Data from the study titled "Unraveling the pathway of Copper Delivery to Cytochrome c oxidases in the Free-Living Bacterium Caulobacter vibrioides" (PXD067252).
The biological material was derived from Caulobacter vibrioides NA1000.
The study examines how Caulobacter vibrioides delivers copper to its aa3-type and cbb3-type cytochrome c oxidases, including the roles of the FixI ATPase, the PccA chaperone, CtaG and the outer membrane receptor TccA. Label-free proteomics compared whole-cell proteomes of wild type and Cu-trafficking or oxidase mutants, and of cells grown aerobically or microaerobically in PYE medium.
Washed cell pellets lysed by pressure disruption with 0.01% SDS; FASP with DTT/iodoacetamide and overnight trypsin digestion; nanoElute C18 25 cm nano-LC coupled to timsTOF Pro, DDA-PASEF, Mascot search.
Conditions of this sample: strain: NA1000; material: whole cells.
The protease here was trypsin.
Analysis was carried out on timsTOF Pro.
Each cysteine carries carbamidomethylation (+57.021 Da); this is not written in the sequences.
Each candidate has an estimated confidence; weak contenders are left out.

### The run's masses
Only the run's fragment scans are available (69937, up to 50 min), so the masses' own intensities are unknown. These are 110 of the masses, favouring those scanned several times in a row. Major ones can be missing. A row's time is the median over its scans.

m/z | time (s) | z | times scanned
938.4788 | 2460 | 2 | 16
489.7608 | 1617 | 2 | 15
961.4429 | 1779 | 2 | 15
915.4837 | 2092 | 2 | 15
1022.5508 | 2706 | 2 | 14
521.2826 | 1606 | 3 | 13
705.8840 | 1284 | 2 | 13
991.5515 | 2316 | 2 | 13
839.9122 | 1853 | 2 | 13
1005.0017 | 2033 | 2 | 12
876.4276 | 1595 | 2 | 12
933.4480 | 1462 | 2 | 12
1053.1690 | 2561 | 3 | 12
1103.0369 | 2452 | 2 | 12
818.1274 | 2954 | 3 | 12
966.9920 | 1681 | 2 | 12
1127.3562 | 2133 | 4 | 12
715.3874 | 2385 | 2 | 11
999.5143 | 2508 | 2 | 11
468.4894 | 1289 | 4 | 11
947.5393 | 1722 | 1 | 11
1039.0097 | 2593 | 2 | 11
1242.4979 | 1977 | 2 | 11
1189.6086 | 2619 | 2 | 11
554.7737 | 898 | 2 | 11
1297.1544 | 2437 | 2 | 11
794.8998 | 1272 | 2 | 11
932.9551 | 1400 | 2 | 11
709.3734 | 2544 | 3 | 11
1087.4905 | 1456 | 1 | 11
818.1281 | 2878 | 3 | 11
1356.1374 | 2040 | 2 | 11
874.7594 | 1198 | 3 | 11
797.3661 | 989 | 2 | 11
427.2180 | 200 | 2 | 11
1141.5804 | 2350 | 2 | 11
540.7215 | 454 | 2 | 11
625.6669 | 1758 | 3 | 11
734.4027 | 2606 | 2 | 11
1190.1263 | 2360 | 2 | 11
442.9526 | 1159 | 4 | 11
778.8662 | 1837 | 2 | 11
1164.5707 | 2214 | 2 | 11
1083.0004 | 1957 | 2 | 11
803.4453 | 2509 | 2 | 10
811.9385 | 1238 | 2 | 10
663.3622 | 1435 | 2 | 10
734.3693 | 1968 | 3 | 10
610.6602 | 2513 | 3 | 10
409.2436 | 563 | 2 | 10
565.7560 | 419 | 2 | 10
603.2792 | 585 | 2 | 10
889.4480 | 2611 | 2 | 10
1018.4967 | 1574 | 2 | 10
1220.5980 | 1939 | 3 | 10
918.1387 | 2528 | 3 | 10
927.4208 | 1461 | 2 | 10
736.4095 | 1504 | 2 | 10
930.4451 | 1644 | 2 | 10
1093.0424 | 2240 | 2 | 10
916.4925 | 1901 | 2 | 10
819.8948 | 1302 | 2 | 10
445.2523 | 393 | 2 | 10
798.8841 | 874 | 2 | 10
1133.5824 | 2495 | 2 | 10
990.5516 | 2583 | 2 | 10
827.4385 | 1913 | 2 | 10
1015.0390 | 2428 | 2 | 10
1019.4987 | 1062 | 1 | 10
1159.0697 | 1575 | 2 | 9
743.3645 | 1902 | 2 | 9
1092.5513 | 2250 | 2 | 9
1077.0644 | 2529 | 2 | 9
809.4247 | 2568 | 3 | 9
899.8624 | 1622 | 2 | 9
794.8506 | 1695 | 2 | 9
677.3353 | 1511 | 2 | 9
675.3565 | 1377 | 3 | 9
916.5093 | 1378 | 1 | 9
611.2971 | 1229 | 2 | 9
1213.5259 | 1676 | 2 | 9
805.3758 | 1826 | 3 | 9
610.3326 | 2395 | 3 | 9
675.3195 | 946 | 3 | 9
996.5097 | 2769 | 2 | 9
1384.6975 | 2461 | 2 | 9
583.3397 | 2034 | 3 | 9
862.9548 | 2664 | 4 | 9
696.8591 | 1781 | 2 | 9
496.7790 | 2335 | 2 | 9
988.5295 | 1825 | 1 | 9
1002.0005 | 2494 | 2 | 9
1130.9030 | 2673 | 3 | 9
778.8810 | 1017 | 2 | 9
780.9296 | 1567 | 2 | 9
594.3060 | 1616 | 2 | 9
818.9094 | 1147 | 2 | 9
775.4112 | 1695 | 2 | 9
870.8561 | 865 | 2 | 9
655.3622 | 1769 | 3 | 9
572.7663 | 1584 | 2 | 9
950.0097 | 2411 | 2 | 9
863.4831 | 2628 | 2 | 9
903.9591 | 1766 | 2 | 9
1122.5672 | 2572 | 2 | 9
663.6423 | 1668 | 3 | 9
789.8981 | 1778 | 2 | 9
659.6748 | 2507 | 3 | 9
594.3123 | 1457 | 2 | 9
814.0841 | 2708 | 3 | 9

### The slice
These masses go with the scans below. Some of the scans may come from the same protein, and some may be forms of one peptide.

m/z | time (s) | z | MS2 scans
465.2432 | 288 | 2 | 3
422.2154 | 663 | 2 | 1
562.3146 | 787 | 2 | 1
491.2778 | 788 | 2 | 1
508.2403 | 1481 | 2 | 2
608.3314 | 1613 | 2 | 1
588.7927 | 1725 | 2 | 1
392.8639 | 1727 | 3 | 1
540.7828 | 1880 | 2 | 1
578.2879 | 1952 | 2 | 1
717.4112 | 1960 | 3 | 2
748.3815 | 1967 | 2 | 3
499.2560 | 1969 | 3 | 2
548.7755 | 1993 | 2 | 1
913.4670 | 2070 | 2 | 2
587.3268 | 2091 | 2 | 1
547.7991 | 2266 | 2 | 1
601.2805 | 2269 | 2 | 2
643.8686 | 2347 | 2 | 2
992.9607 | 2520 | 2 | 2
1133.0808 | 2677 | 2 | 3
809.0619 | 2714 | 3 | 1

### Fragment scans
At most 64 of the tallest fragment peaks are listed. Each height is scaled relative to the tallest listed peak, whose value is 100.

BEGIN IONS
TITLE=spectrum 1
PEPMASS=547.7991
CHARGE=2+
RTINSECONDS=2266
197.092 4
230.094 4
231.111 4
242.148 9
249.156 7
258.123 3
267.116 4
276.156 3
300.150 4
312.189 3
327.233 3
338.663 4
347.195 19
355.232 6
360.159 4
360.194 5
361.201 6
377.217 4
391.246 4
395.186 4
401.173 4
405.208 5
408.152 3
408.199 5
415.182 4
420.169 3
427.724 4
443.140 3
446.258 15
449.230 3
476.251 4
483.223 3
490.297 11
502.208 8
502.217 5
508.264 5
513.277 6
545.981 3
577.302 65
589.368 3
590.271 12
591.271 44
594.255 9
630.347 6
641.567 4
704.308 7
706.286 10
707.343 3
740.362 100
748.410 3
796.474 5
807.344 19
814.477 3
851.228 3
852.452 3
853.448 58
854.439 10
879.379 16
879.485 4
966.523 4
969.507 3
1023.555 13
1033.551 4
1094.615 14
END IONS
Call: AGLLYMVAEK
Estimated confidence: 0.99
Other possibilities: none found
Fragment annotation: 276.16: y2, 347.20: y3, 446.26: y4, 577.30: y5, 740.36: y6, 853.45: y7, 966.52: y8, 1023.56: y9, 242.15: b3, 355.23: b4, 748.41: b7

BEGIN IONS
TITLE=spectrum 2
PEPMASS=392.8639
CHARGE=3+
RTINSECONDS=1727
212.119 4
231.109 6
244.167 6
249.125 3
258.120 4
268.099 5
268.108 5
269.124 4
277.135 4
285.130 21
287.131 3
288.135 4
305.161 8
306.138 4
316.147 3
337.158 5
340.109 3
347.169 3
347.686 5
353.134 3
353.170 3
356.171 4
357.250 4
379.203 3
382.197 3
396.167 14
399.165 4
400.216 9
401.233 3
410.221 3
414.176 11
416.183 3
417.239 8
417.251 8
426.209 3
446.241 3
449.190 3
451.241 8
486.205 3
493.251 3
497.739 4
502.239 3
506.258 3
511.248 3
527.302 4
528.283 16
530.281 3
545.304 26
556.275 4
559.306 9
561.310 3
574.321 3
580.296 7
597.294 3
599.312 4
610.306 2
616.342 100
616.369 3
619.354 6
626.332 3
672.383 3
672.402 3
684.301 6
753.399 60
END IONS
Call: FEFHAQIER
Estimated confidence: 0.95
Other possibilities: none found
Fragment annotation: 417.25: y3, 545.30: y4, 616.34: y5, 753.40: y6, 287.13: y2-NH3, 400.22: y3-NH3, 527.30: y4-H2O, 528.28: y4-NH3, 599.31: y5-NH3, 506.26: y8-H2O++, 249.13: a2, 356.17: int FHA, 396.17: int EFH-H2O, 414.18: int EFH

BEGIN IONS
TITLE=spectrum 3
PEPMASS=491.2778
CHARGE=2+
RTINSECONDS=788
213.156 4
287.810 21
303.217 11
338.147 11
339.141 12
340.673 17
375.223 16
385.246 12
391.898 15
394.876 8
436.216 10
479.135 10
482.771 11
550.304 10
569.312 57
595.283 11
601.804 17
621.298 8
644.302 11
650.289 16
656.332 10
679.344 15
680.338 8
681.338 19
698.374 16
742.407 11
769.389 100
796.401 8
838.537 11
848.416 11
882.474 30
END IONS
Call: VLAEHEKR
Estimated confidence: 0.95
Other possibilities: none found
Fragment annotation: 303.22: y2, 569.31: y4, 769.39: y6, 882.47: y7, 213.16: b2, 550.30: b5, 679.34: b6, 680.34: y5-H2O, 681.34: y5-NH3, 340.67: y5-H2O++, 482.77: parent-NH3++, 338.15: int AEH

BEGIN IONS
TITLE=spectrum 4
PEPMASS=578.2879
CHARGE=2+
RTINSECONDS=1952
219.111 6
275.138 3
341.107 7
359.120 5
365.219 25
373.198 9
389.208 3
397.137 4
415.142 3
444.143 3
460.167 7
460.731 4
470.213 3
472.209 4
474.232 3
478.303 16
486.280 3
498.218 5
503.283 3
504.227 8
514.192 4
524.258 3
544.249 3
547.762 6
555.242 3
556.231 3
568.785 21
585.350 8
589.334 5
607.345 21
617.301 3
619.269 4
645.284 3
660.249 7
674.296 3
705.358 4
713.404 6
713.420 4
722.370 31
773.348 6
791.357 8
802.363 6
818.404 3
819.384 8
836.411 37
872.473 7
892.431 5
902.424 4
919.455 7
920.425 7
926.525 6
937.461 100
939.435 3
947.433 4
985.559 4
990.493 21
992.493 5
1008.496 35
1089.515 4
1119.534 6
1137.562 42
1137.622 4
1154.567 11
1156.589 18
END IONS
Call: FATNDELFAK
Estimated confidence: 0.99
Other possibilities: none found
Fragment annotation: 365.22: y3, 478.30: y4, 607.35: y5, 722.37: y6, 836.41: y7, 937.46: y8, 1008.50: y9, 219.11: b2, 791.36: b7, 589.33: y5-H2O, 818.40: y7-H2O, 819.38: y7-NH3, 919.46: y8-H2O, 990.49: y9-H2O, 773.35: b7-H2O, 920.43: b8-H2O, 341.11: int NDE-H2O, 359.12: int NDE, 460.17: int TNDE

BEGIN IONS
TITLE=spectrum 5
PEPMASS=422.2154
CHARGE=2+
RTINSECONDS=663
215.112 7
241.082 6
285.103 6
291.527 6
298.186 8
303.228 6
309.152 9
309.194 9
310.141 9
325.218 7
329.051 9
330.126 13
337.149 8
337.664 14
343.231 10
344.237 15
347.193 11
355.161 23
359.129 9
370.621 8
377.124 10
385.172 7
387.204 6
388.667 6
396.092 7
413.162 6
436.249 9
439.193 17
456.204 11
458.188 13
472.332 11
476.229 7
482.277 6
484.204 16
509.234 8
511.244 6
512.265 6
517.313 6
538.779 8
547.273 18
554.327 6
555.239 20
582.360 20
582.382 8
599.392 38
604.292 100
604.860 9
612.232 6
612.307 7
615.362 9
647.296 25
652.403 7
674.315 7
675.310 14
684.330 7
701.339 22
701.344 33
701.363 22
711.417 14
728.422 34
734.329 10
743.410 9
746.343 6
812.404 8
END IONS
Call: AAPGAEEAK
Estimated confidence: 0.99
Other possibilities: none found
Fragment annotation: 347.19: y3, 476.23: y4, 547.27: y5, 604.29: y6, 701.34: y7, 684.33: y7-NH3, 330.13: int AEE, 355.16: int PGAE, 484.20: int PGAEE, 555.24: int PGAEEA

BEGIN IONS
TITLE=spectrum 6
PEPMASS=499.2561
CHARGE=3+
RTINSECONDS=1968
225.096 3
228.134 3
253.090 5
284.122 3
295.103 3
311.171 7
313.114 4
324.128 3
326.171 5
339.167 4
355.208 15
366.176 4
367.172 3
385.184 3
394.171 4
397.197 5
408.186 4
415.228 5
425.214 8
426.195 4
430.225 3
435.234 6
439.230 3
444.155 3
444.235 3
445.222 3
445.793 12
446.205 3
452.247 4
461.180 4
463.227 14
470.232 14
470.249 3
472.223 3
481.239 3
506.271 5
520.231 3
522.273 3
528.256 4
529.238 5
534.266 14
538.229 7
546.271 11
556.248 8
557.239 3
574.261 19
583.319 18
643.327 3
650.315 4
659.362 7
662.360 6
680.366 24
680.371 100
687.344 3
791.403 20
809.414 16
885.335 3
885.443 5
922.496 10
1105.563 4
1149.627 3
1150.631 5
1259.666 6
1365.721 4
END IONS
Call: MSQGGLLEPLDHAK
Estimated confidence: 0.99
Other possibilities: none found
Fragment annotation: 355.21: y3, 470.23: y4, 583.32: y5, 680.37: y6, 809.41: y7, 922.50: y8, 1149.63: y11, 461.18: b5, 574.26: b6, 687.34: b7, 662.36: y6-H2O, 791.40: y7-H2O, 1259.67: y12-H2O, 444.16: b5-NH3, 556.25: b6-H2O, 557.24: b6-NH3, 546.27: a6, 228.13: int GGL, 324.13: int DHA, 326.17: int PLD, 366.18: int LDH, 463.23: int PLDH, 534.27: int PLDHA, 1150.63: y11 M+1

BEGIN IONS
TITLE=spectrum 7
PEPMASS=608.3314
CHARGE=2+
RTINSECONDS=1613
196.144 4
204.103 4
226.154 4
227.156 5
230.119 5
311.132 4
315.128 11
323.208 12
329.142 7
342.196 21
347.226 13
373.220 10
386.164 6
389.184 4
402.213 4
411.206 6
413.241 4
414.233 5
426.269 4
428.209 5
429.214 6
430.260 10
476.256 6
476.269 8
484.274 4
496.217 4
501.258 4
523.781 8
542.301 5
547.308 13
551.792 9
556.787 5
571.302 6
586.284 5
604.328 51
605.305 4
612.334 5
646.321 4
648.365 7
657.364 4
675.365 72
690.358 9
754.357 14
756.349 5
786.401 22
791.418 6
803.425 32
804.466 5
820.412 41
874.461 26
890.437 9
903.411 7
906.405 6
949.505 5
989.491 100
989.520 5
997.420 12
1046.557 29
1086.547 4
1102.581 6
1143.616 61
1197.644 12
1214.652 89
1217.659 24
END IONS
Call: LLDAQAGAEISK
Estimated confidence: 0.99
Other possibilities: none found
Fragment annotation: 347.23: y3, 476.27: y4, 547.31: y5, 604.33: y6, 675.37: y7, 803.43: y8, 402.21: y8++, 874.46: y9, 989.49: y10, 1102.58: y11, 551.79: y11++, 342.20: b3, 413.24: b4, 612.33: b6, 657.36: y7-H2O, 786.40: y8-NH3, 429.21: y9-NH3++, 315.13: int DAQ, 386.16: int DAQA

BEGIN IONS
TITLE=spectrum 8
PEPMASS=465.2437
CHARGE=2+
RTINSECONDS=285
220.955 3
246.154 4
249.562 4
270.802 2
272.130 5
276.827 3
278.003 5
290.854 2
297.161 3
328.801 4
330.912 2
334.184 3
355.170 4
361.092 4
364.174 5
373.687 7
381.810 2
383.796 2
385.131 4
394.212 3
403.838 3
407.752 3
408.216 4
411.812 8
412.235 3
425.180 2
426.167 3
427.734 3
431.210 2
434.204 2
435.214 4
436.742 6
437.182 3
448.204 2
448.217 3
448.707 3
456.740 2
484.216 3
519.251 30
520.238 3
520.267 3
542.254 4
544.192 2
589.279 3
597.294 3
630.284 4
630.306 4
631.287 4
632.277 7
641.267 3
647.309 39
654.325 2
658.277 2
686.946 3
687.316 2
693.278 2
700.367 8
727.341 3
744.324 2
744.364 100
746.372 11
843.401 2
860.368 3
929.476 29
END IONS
Call: GKPQADSAR
Estimated confidence: 0.99
Other possibilities: none found
Fragment annotation: 246.15: y2, 448.22: y4, 519.25: y5, 647.31: y6, 744.36: y7, 597.29: b6, 630.28: y6-NH3, 727.34: y7-NH3, 364.17: y7-NH3++, 427.73: y8-H2O++, 394.21: b4-NH3, 929.48: parent

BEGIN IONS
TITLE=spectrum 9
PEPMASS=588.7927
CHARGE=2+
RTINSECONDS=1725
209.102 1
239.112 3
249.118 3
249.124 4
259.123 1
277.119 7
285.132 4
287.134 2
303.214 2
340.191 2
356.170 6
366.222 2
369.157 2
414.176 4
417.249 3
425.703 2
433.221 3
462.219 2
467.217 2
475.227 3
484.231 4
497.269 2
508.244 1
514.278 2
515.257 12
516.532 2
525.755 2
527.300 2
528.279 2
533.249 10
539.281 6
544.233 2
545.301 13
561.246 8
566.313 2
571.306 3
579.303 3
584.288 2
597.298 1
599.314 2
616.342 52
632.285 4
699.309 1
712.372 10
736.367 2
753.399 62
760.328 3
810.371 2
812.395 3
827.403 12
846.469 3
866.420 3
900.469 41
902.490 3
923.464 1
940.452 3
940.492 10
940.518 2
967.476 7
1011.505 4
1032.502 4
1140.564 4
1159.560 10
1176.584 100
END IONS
Same neutral mass as scan 2, at another charge and at about the same time. The peaks in common include scan 2's y3, y4, y5 and y6.
Call: FEFHAQIER
Estimated confidence: 0.99
Other possibilities: none found
Fragment annotation: 417.25: y3, 545.30: y4, 616.34: y5, 753.40: y6, 900.47: y7, 515.26: y8++, 277.12: b2, 561.25: b4, 632.29: b5, 760.33: b6, 287.13: y2-NH3, 527.30: y4-H2O, 528.28: y4-NH3, 599.31: y5-NH3, 736.37: y6-NH3, 1011.51: y8-H2O, 249.12: a2, 533.25: a4, 1176.58: parent, 209.10: int HA, 356.17: int FHA, 414.18: int EFH, 484.23: int FHAQ

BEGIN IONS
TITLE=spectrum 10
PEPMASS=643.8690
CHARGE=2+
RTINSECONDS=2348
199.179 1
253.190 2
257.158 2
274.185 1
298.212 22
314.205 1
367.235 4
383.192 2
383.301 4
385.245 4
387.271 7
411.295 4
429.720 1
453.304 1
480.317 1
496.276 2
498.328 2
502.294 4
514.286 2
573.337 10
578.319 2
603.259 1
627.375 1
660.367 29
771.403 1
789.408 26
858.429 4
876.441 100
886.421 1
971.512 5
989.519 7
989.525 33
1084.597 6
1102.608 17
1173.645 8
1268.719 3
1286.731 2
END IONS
Call: IALLSESADLVR
Estimated confidence: 0.99
Other possibilities: none found
Fragment annotation: 274.19: y2, 387.27: y3, 502.29: y4, 573.34: y5, 660.37: y6, 789.41: y7, 876.44: y8, 989.53: y9, 1102.61: y10, 1173.65: y11, 298.21: b3, 411.30: b4, 498.33: b5, 627.38: b6, 257.16: y2-NH3, 771.40: y7-H2O, 858.43: y8-H2O, 429.72: y8-H2O++, 971.51: y9-H2O, 1084.60: y10-H2O, 578.32: y11-H2O++, 480.32: b5-H2O, 383.30: a4, 1286.73: parent, 314.21: int LLS, 385.25: int ALLS

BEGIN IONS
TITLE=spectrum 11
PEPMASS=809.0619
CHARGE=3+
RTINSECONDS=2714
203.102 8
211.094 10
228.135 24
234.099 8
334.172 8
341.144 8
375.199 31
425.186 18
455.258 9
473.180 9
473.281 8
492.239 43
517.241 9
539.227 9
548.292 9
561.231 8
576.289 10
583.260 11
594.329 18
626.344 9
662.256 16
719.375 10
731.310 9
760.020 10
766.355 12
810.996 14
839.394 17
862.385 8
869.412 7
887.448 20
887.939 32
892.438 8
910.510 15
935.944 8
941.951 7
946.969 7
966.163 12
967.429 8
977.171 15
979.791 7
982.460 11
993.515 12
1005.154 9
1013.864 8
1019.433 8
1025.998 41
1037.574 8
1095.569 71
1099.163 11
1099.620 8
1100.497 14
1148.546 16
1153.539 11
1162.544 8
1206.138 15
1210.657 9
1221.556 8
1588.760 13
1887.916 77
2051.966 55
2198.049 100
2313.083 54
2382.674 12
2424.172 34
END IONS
Call: LNFYNWDTYIGETTLGDFKK
Estimated confidence: 0.90
Other possibilities: none found
Fragment annotation: 594.33: y5, 455.26: y8++, 1095.57: y10, 548.29: y10++, 887.45: y15++, 1887.92: y16, 1026.00: y17++, 2198.05: y18, 228.14: b2, 375.20: b3, 935.94: y16-NH3++, 425.19: int NFY, 539.23: int NFYN

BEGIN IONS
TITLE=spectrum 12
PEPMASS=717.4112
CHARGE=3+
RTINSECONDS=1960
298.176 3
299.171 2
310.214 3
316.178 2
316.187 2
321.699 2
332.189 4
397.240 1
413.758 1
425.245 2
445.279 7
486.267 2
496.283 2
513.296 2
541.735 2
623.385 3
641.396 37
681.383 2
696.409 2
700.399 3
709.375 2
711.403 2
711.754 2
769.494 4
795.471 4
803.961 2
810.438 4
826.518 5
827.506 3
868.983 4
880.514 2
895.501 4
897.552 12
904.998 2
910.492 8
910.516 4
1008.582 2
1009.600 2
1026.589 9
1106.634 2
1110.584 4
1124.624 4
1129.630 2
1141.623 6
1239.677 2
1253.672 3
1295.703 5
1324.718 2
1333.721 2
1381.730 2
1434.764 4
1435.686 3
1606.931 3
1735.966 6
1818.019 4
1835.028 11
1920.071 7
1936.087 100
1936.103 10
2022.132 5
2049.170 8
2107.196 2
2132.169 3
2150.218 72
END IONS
Call: TITVERPLVDEAGKPVLGQK
Estimated confidence: 0.99
Other possibilities: none found
Fragment annotation: 332.19: y3, 445.28: y4, 641.40: y6, 769.49: y7, 826.52: y8, 413.76: y8++, 897.55: y9, 1026.59: y10, 1141.62: y11, 1606.93: y15, 803.96: y15++, 1735.97: y16, 1835.03: y17, 1936.09: y18, 2049.17: y19, 316.19: b3, 700.40: b6, 1009.60: b9, 1124.62: b10, 1253.67: b11, 1324.72: b12, 1381.73: b13, 880.51: y9-NH3, 1008.58: y10-H2O, 1818.02: y17-NH3, 298.18: b3-H2O, 397.24: b4-H2O, 1106.63: b10-H2O, 711.40: parent-H2O+++, 2150.22: parent, 299.17: int LGQ, 310.21: int PLV, 486.27: int TVER

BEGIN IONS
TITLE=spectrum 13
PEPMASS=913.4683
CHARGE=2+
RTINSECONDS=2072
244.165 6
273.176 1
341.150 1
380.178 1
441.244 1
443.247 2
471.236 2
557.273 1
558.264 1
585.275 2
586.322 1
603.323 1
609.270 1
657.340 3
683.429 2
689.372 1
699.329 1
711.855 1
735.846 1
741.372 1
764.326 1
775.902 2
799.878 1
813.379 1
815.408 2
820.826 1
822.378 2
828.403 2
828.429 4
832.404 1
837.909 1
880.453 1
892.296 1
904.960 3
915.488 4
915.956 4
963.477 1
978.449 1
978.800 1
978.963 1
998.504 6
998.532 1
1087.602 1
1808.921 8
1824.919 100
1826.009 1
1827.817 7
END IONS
Call: YLGHSVNNIPQDMLPK
Estimated confidence: 0.90
Other possibilities: none found
Fragment annotation: 244.17: y2, 603.32: y5, 828.43: y7, 471.24: b4, 558.26: b5, 657.34: b6, 998.50: b9, 904.96: parent-NH3++

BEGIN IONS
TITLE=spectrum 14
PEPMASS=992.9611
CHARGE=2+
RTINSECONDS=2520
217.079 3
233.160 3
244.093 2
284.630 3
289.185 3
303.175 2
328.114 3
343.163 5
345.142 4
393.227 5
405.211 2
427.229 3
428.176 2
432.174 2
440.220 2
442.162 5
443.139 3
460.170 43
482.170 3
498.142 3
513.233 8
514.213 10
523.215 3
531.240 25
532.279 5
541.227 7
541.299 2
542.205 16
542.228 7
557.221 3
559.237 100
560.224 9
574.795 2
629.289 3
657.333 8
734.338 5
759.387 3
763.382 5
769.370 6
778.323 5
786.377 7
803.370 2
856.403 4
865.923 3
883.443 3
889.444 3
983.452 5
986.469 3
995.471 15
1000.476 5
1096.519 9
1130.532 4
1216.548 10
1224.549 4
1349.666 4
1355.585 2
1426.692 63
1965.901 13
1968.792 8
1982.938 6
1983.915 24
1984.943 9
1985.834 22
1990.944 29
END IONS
Call: DTENVPLSEDVETYFAR
Estimated confidence: 0.99
Other possibilities: none found
Fragment annotation: 393.23: y3, 657.33: y5, 786.38: y6, 1000.48: y8, 1216.55: y10, 1426.69: y12, 763.38: y13++, 217.08: b2, 460.17: b4, 559.24: b5, 769.37: b7, 856.40: b8, 983.45: y8-NH3, 328.11: b3-H2O, 442.16: b4-H2O, 443.14: b4-NH3, 541.23: b5-H2O, 542.21: b5-NH3, 432.17: a4, 531.24: a5, 244.09: int EN, 343.16: int ENV, 345.14: int TEN

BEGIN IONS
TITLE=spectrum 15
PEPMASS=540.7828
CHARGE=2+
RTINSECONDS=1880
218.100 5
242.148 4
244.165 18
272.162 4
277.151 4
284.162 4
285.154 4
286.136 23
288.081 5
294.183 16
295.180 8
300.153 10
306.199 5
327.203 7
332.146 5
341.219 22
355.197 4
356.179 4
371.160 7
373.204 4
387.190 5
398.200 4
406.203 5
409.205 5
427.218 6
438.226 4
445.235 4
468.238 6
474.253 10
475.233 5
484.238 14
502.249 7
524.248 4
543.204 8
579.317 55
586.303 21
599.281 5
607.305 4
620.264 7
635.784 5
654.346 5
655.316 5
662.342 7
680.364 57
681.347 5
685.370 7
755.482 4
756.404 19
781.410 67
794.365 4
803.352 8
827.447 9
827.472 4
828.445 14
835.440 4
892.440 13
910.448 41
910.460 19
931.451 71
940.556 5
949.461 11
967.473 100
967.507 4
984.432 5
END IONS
Call: IGETTLGDFK
Estimated confidence: 0.99
Other possibilities: none found
Fragment annotation: 294.18: y2, 409.21: y3, 579.32: y5, 680.36: y6, 781.41: y7, 910.45: y8, 967.47: y9, 484.24: y9++, 300.15: b3, 502.25: b5, 277.15: y2-NH3, 662.34: y6-H2O, 892.44: y8-H2O, 949.46: y9-H2O, 475.23: y9-H2O++, 654.35: b7-H2O, 272.16: a3, 474.25: a5, 286.14: int LGD, 332.15: int ETT, 373.20: int TTLG, 387.19: int TLGD

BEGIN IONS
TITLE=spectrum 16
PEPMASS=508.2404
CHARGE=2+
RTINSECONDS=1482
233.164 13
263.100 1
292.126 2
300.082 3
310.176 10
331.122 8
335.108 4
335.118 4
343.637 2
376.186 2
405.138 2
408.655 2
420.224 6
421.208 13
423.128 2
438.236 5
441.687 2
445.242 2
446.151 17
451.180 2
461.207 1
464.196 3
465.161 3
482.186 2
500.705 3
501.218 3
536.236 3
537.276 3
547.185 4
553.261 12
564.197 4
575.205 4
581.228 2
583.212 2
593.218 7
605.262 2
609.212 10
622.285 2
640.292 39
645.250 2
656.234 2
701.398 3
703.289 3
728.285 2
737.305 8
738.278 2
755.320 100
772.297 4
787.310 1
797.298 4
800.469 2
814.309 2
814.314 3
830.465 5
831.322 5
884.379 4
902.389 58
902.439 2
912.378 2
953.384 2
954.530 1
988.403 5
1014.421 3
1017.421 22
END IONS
Call: LFDSDQYK
Estimated confidence: 0.99
Other possibilities: none found
Fragment annotation: 310.18: y2, 438.24: y3, 553.26: y4, 640.29: y5, 755.32: y6, 902.39: y7, 376.19: b3, 420.22: y3-H2O, 421.21: y3-NH3, 536.24: y4-NH3, 622.29: y5-H2O, 737.31: y6-H2O, 884.38: y7-H2O, 233.16: a2, 263.10: int FD, 292.13: int QY, 331.12: int SDQ, 446.15: int DSDQ, 465.16: int FDSD

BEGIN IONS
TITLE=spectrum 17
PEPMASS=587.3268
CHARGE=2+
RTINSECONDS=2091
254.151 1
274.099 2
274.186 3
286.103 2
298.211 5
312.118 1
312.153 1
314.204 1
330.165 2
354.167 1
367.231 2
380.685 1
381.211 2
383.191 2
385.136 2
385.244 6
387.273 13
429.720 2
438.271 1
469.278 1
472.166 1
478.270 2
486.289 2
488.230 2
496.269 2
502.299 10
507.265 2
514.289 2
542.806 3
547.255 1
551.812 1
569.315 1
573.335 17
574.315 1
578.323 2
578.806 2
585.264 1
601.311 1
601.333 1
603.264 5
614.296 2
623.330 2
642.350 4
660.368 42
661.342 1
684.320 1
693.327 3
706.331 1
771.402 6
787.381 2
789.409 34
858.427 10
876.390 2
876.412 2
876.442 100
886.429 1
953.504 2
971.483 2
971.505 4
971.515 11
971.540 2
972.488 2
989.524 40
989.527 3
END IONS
Against scan 10, this peptide measures about 113.08 Da lighter. Shared peaks include that scan's y2, y3, y4, y5, y6, y7, y8 and y9. Shifted by that mass: that scan's b4 to 298.21 (b3 here), b5 to 385.24 (b4 here), b6 to 514.29 (b5 here).
Call: ALLSESADLVR
Estimated confidence: 0.99
Other possibilities: none found
Fragment annotation: 274.19: y2, 387.27: y3, 502.30: y4, 573.34: y5, 660.37: y6, 789.41: y7, 876.44: y8, 989.53: y9, 551.81: y10++, 298.21: b3, 385.24: b4, 514.29: b5, 787.38: b8, 642.35: y6-H2O, 771.40: y7-H2O, 858.43: y8-H2O, 429.72: y8-H2O++, 971.52: y9-H2O, 972.49: y9-NH3, 542.81: y10-H2O++, 367.23: b4-H2O, 486.29: a5, 578.32: parent-H2O++, 312.15: int LSE-H2O, 330.17: int LSE

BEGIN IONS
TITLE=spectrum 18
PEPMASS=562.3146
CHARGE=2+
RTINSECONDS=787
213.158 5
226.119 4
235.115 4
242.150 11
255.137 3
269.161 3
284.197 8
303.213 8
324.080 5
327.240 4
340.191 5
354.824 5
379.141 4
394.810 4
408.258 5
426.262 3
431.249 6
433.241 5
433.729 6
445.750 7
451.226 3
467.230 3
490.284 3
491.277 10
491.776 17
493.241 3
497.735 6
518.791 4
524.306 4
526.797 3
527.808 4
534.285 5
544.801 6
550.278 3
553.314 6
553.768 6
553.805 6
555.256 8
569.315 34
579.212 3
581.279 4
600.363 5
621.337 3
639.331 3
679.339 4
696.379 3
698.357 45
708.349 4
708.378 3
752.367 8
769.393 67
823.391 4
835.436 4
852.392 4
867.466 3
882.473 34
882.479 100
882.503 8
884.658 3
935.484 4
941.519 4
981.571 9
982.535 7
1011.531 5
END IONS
Compared with scan 3, the neutral mass is about 142.07 Da heavier. Recurring here: that scan's y2, y4, y6 and y7.
Call: AAVLAEHEKR
Estimated confidence: 0.99
Other possibilities: none found
Fragment annotation: 303.21: y2, 569.32: y4, 698.36: y5, 769.39: y6, 882.48: y7, 491.28: y8++, 526.80: y9++, 242.15: b3, 752.37: y6-NH3, 408.26: b5-H2O, 553.31: parent-H2O++, 553.81: parent-NH3++, 213.16: int VL, 284.20: int AVL, 451.23: int LAEH

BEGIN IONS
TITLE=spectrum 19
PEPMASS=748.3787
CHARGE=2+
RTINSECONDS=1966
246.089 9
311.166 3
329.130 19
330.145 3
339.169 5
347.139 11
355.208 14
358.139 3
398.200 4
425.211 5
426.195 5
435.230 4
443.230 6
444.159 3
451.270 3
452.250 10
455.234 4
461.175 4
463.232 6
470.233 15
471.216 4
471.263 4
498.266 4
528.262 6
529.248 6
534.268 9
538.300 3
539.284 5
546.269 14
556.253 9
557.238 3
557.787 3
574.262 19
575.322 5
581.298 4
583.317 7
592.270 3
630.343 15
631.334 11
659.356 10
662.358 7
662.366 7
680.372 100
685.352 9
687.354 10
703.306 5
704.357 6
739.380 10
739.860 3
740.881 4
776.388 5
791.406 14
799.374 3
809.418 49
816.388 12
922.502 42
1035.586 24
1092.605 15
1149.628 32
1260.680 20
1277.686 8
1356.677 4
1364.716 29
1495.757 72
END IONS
The same neutral mass as scan 6, at another charge and at about the same time. The peaks in common include scan 6's b7, y3, y4, y5, y6, y7, y8 and y11.
Call: MSQGGLLEPLDHAK
Estimated confidence: 0.99
Other possibilities: none found
Fragment annotation: 355.21: y3, 470.23: y4, 583.32: y5, 680.37: y6, 809.42: y7, 922.50: y8, 1035.59: y9, 1092.61: y10, 1149.63: y11, 575.32: y11++, 1277.69: y12, 1364.72: y13, 347.14: b3, 461.18: b5, 574.26: b6, 687.35: b7, 816.39: b8, 662.36: y6-H2O, 791.41: y7-H2O, 538.30: y10-NH3++, 1260.68: y12-NH3, 630.34: y12-H2O++, 329.13: b3-H2O, 444.16: b5-NH3, 556.25: b6-H2O, 557.24: b6-NH3, 799.37: b8-NH3, 546.27: a6, 659.36: a7, 739.38: parent-H2O++, 739.86: parent-NH3++, 1495.76: parent, 463.23: int PLDH, 534.27: int PLDHA

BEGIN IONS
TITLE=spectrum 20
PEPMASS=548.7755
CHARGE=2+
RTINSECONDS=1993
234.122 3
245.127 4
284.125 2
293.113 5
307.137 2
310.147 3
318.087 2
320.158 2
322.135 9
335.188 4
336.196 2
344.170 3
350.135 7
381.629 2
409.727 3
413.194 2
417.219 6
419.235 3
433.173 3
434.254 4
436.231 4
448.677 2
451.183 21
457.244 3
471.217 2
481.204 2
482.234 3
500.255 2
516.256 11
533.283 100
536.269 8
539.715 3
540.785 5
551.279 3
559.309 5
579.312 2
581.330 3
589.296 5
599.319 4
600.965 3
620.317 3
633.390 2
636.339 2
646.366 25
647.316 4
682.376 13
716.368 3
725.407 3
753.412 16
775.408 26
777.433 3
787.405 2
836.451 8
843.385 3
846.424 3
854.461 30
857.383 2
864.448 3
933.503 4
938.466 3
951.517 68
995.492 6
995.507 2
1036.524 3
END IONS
Call: TGYEIPFNR
Estimated confidence: 0.99
Other possibilities: none found
Fragment annotation: 436.23: y3, 533.28: y4, 646.37: y5, 775.41: y6, 938.47: y7, 995.49: y8, 322.14: b3, 451.18: b4, 516.26: y4-NH3, 433.17: b4-H2O, 245.13: int PF, 293.11: int YE, 350.14: int GYE

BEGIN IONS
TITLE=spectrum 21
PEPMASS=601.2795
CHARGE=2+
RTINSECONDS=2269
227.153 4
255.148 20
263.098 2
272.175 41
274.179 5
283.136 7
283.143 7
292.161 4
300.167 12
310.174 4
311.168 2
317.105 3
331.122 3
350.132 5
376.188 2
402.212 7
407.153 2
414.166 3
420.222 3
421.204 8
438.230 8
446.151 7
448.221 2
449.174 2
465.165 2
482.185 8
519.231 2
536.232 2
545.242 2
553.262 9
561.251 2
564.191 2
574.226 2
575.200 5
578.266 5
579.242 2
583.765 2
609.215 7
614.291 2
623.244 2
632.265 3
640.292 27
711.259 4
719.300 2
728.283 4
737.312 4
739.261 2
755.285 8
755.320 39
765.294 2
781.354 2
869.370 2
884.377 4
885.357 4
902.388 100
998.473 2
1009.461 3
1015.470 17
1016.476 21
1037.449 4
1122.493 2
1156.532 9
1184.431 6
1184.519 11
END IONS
Compared with scan 16, the neutral mass is about 186.08 Da heavier. Shared peaks include scan 16's y2, y3, y4, y5, y6 and y7.
Call: WLFDSDQYK
Estimated confidence: 0.99
Other possibilities: none found
Fragment annotation: 310.17: y2, 438.23: y3, 553.26: y4, 640.29: y5, 755.32: y6, 902.39: y7, 1015.47: y8, 300.17: b2, 420.22: y3-H2O, 421.20: y3-NH3, 536.23: y4-NH3, 737.31: y6-H2O, 884.38: y7-H2O, 885.36: y7-NH3, 272.18: a2, 331.12: int SDQ, 350.13: int FDS, 376.19: int LFD, 407.15: int DQY, 446.15: int DSDQ, 1016.48: y8 M+1

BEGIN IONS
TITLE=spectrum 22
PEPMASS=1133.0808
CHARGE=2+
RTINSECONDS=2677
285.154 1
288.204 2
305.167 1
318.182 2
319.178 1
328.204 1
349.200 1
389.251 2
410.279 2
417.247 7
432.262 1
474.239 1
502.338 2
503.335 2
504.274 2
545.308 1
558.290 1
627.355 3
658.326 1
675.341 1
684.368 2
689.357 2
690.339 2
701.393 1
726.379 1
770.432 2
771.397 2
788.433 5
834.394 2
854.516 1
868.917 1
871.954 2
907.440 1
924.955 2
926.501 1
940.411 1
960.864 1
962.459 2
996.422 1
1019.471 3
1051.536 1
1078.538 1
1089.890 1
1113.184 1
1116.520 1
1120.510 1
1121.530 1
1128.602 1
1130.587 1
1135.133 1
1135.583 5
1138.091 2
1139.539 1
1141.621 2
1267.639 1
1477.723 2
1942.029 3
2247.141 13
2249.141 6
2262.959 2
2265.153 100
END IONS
Call: FGIVLNGSPLFTGGAGSGESEIR
Estimated confidence: 0.99
Other possibilities: none found
Fragment annotation: 288.20: y2, 504.27: y4, 690.34: y6, 834.39: y8, 962.46: y10, 1019.47: y11, 1120.51: y12, 1477.72: y15, 924.96: y19++, 318.18: b3, 417.25: b4, 701.39: b7, 788.43: b8, 627.36: b6-NH3, 684.37: b7-NH3, 770.43: b8-H2O, 771.40: b8-NH3, 1128.60: b11-NH3, 389.25: a4, 2265.15: parent, 285.15: int LNG

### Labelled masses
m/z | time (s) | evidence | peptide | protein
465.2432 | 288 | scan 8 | GKPQADSAR | site-specific DNA-methyltransferase (adenine-specific) (A0A0H3C6A9)
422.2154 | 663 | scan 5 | AAPGAEEAK | Putrescine-binding periplasmic protein (A0A0H3CBV6)
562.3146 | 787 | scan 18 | AAVLAEHEKR | site-specific DNA-methyltransferase (adenine-specific) (A0A0H3C6A9)
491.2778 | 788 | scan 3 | VLAEHEKR | site-specific DNA-methyltransferase (adenine-specific) (A0A0H3C6A9)
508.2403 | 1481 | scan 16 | LFDSDQYK | Putrescine-binding periplasmic protein (A0A0H3CBV6)
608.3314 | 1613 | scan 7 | LLDAQAGAEISK | Putrescine-binding periplasmic protein (A0A0H3CBV6)
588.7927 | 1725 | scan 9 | FEFHAQIER | site-specific DNA-methyltransferase (adenine-specific) (A0A0H3C6A9)
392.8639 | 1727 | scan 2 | FEFHAQIER | site-specific DNA-methyltransferase (adenine-specific) (A0A0H3C6A9)
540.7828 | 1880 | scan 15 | IGETTLGDFK | Putrescine-binding periplasmic protein (A0A0H3CBV6)
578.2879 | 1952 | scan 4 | FATNDELFAK | Putrescine-binding periplasmic protein (A0A0H3CBV6)
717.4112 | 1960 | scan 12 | TITVERPLVDEAGKPVLGQK | site-specific DNA-methyltransferase (adenine-specific) (A0A0H3C6A9)
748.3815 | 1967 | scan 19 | MSQGGLLEPLDHAK | Putrescine-binding periplasmic protein (A0A0H3CBV6)
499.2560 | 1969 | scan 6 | MSQGGLLEPLDHAK | Putrescine-binding periplasmic protein (A0A0H3CBV6)
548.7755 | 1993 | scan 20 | TGYEIPFNR | site-specific DNA-methyltransferase (adenine-specific) (A0A0H3C6A9)
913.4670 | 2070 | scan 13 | YLGHSVNNIPQDMLPK | Putrescine-binding periplasmic protein (A0A0H3CBV6)
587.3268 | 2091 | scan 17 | ALLSESADLVR | Putrescine-binding periplasmic protein (A0A0H3CBV6)
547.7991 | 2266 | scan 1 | AGLLYMVAEK | site-specific DNA-methyltransferase (adenine-specific) (A0A0H3C6A9)
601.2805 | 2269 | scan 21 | WLFDSDQYK | Putrescine-binding periplasmic protein (A0A0H3CBV6)
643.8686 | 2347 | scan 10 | IALLSESADLVR | Putrescine-binding periplasmic protein (A0A0H3CBV6)
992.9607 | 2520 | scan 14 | DTENVPLSEDVETYFAR | site-specific DNA-methyltransferase (adenine-specific) (A0A0H3C6A9)
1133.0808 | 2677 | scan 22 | FGIVLNGSPLFTGGAGSGESEIR | site-specific DNA-methyltransferase (adenine-specific) (A0A0H3C6A9)
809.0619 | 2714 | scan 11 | LNFYNWDTYIGETTLGDFKK | Putrescine-binding periplasmic protein (A0A0H3CBV6)

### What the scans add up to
- Scans 1, 2, 3, 8, 9, 12, 14, 18, 20 and 22: 9 peptides of site-specific DNA-methyltransferase (adenine-specific) (CCNA_00656, A0A0H3C6A9). These scans cover residues 48-57, 116-124, 128-137, 343-365, 501-520, 525-533, 535-551 and 569-577 of its 611 residues.
- Scans 4, 5, 6, 7, 10, 11, 13, 15, 16, 17, 19 and 21: 11 peptides of Putrescine-binding periplasmic protein (CCNA_03239, A0A0H3CBV6). These scans cover residues 41-69, 80-89, 110-123, 172-180, 183-194, 199-214 and 298-309 of its 368 residues.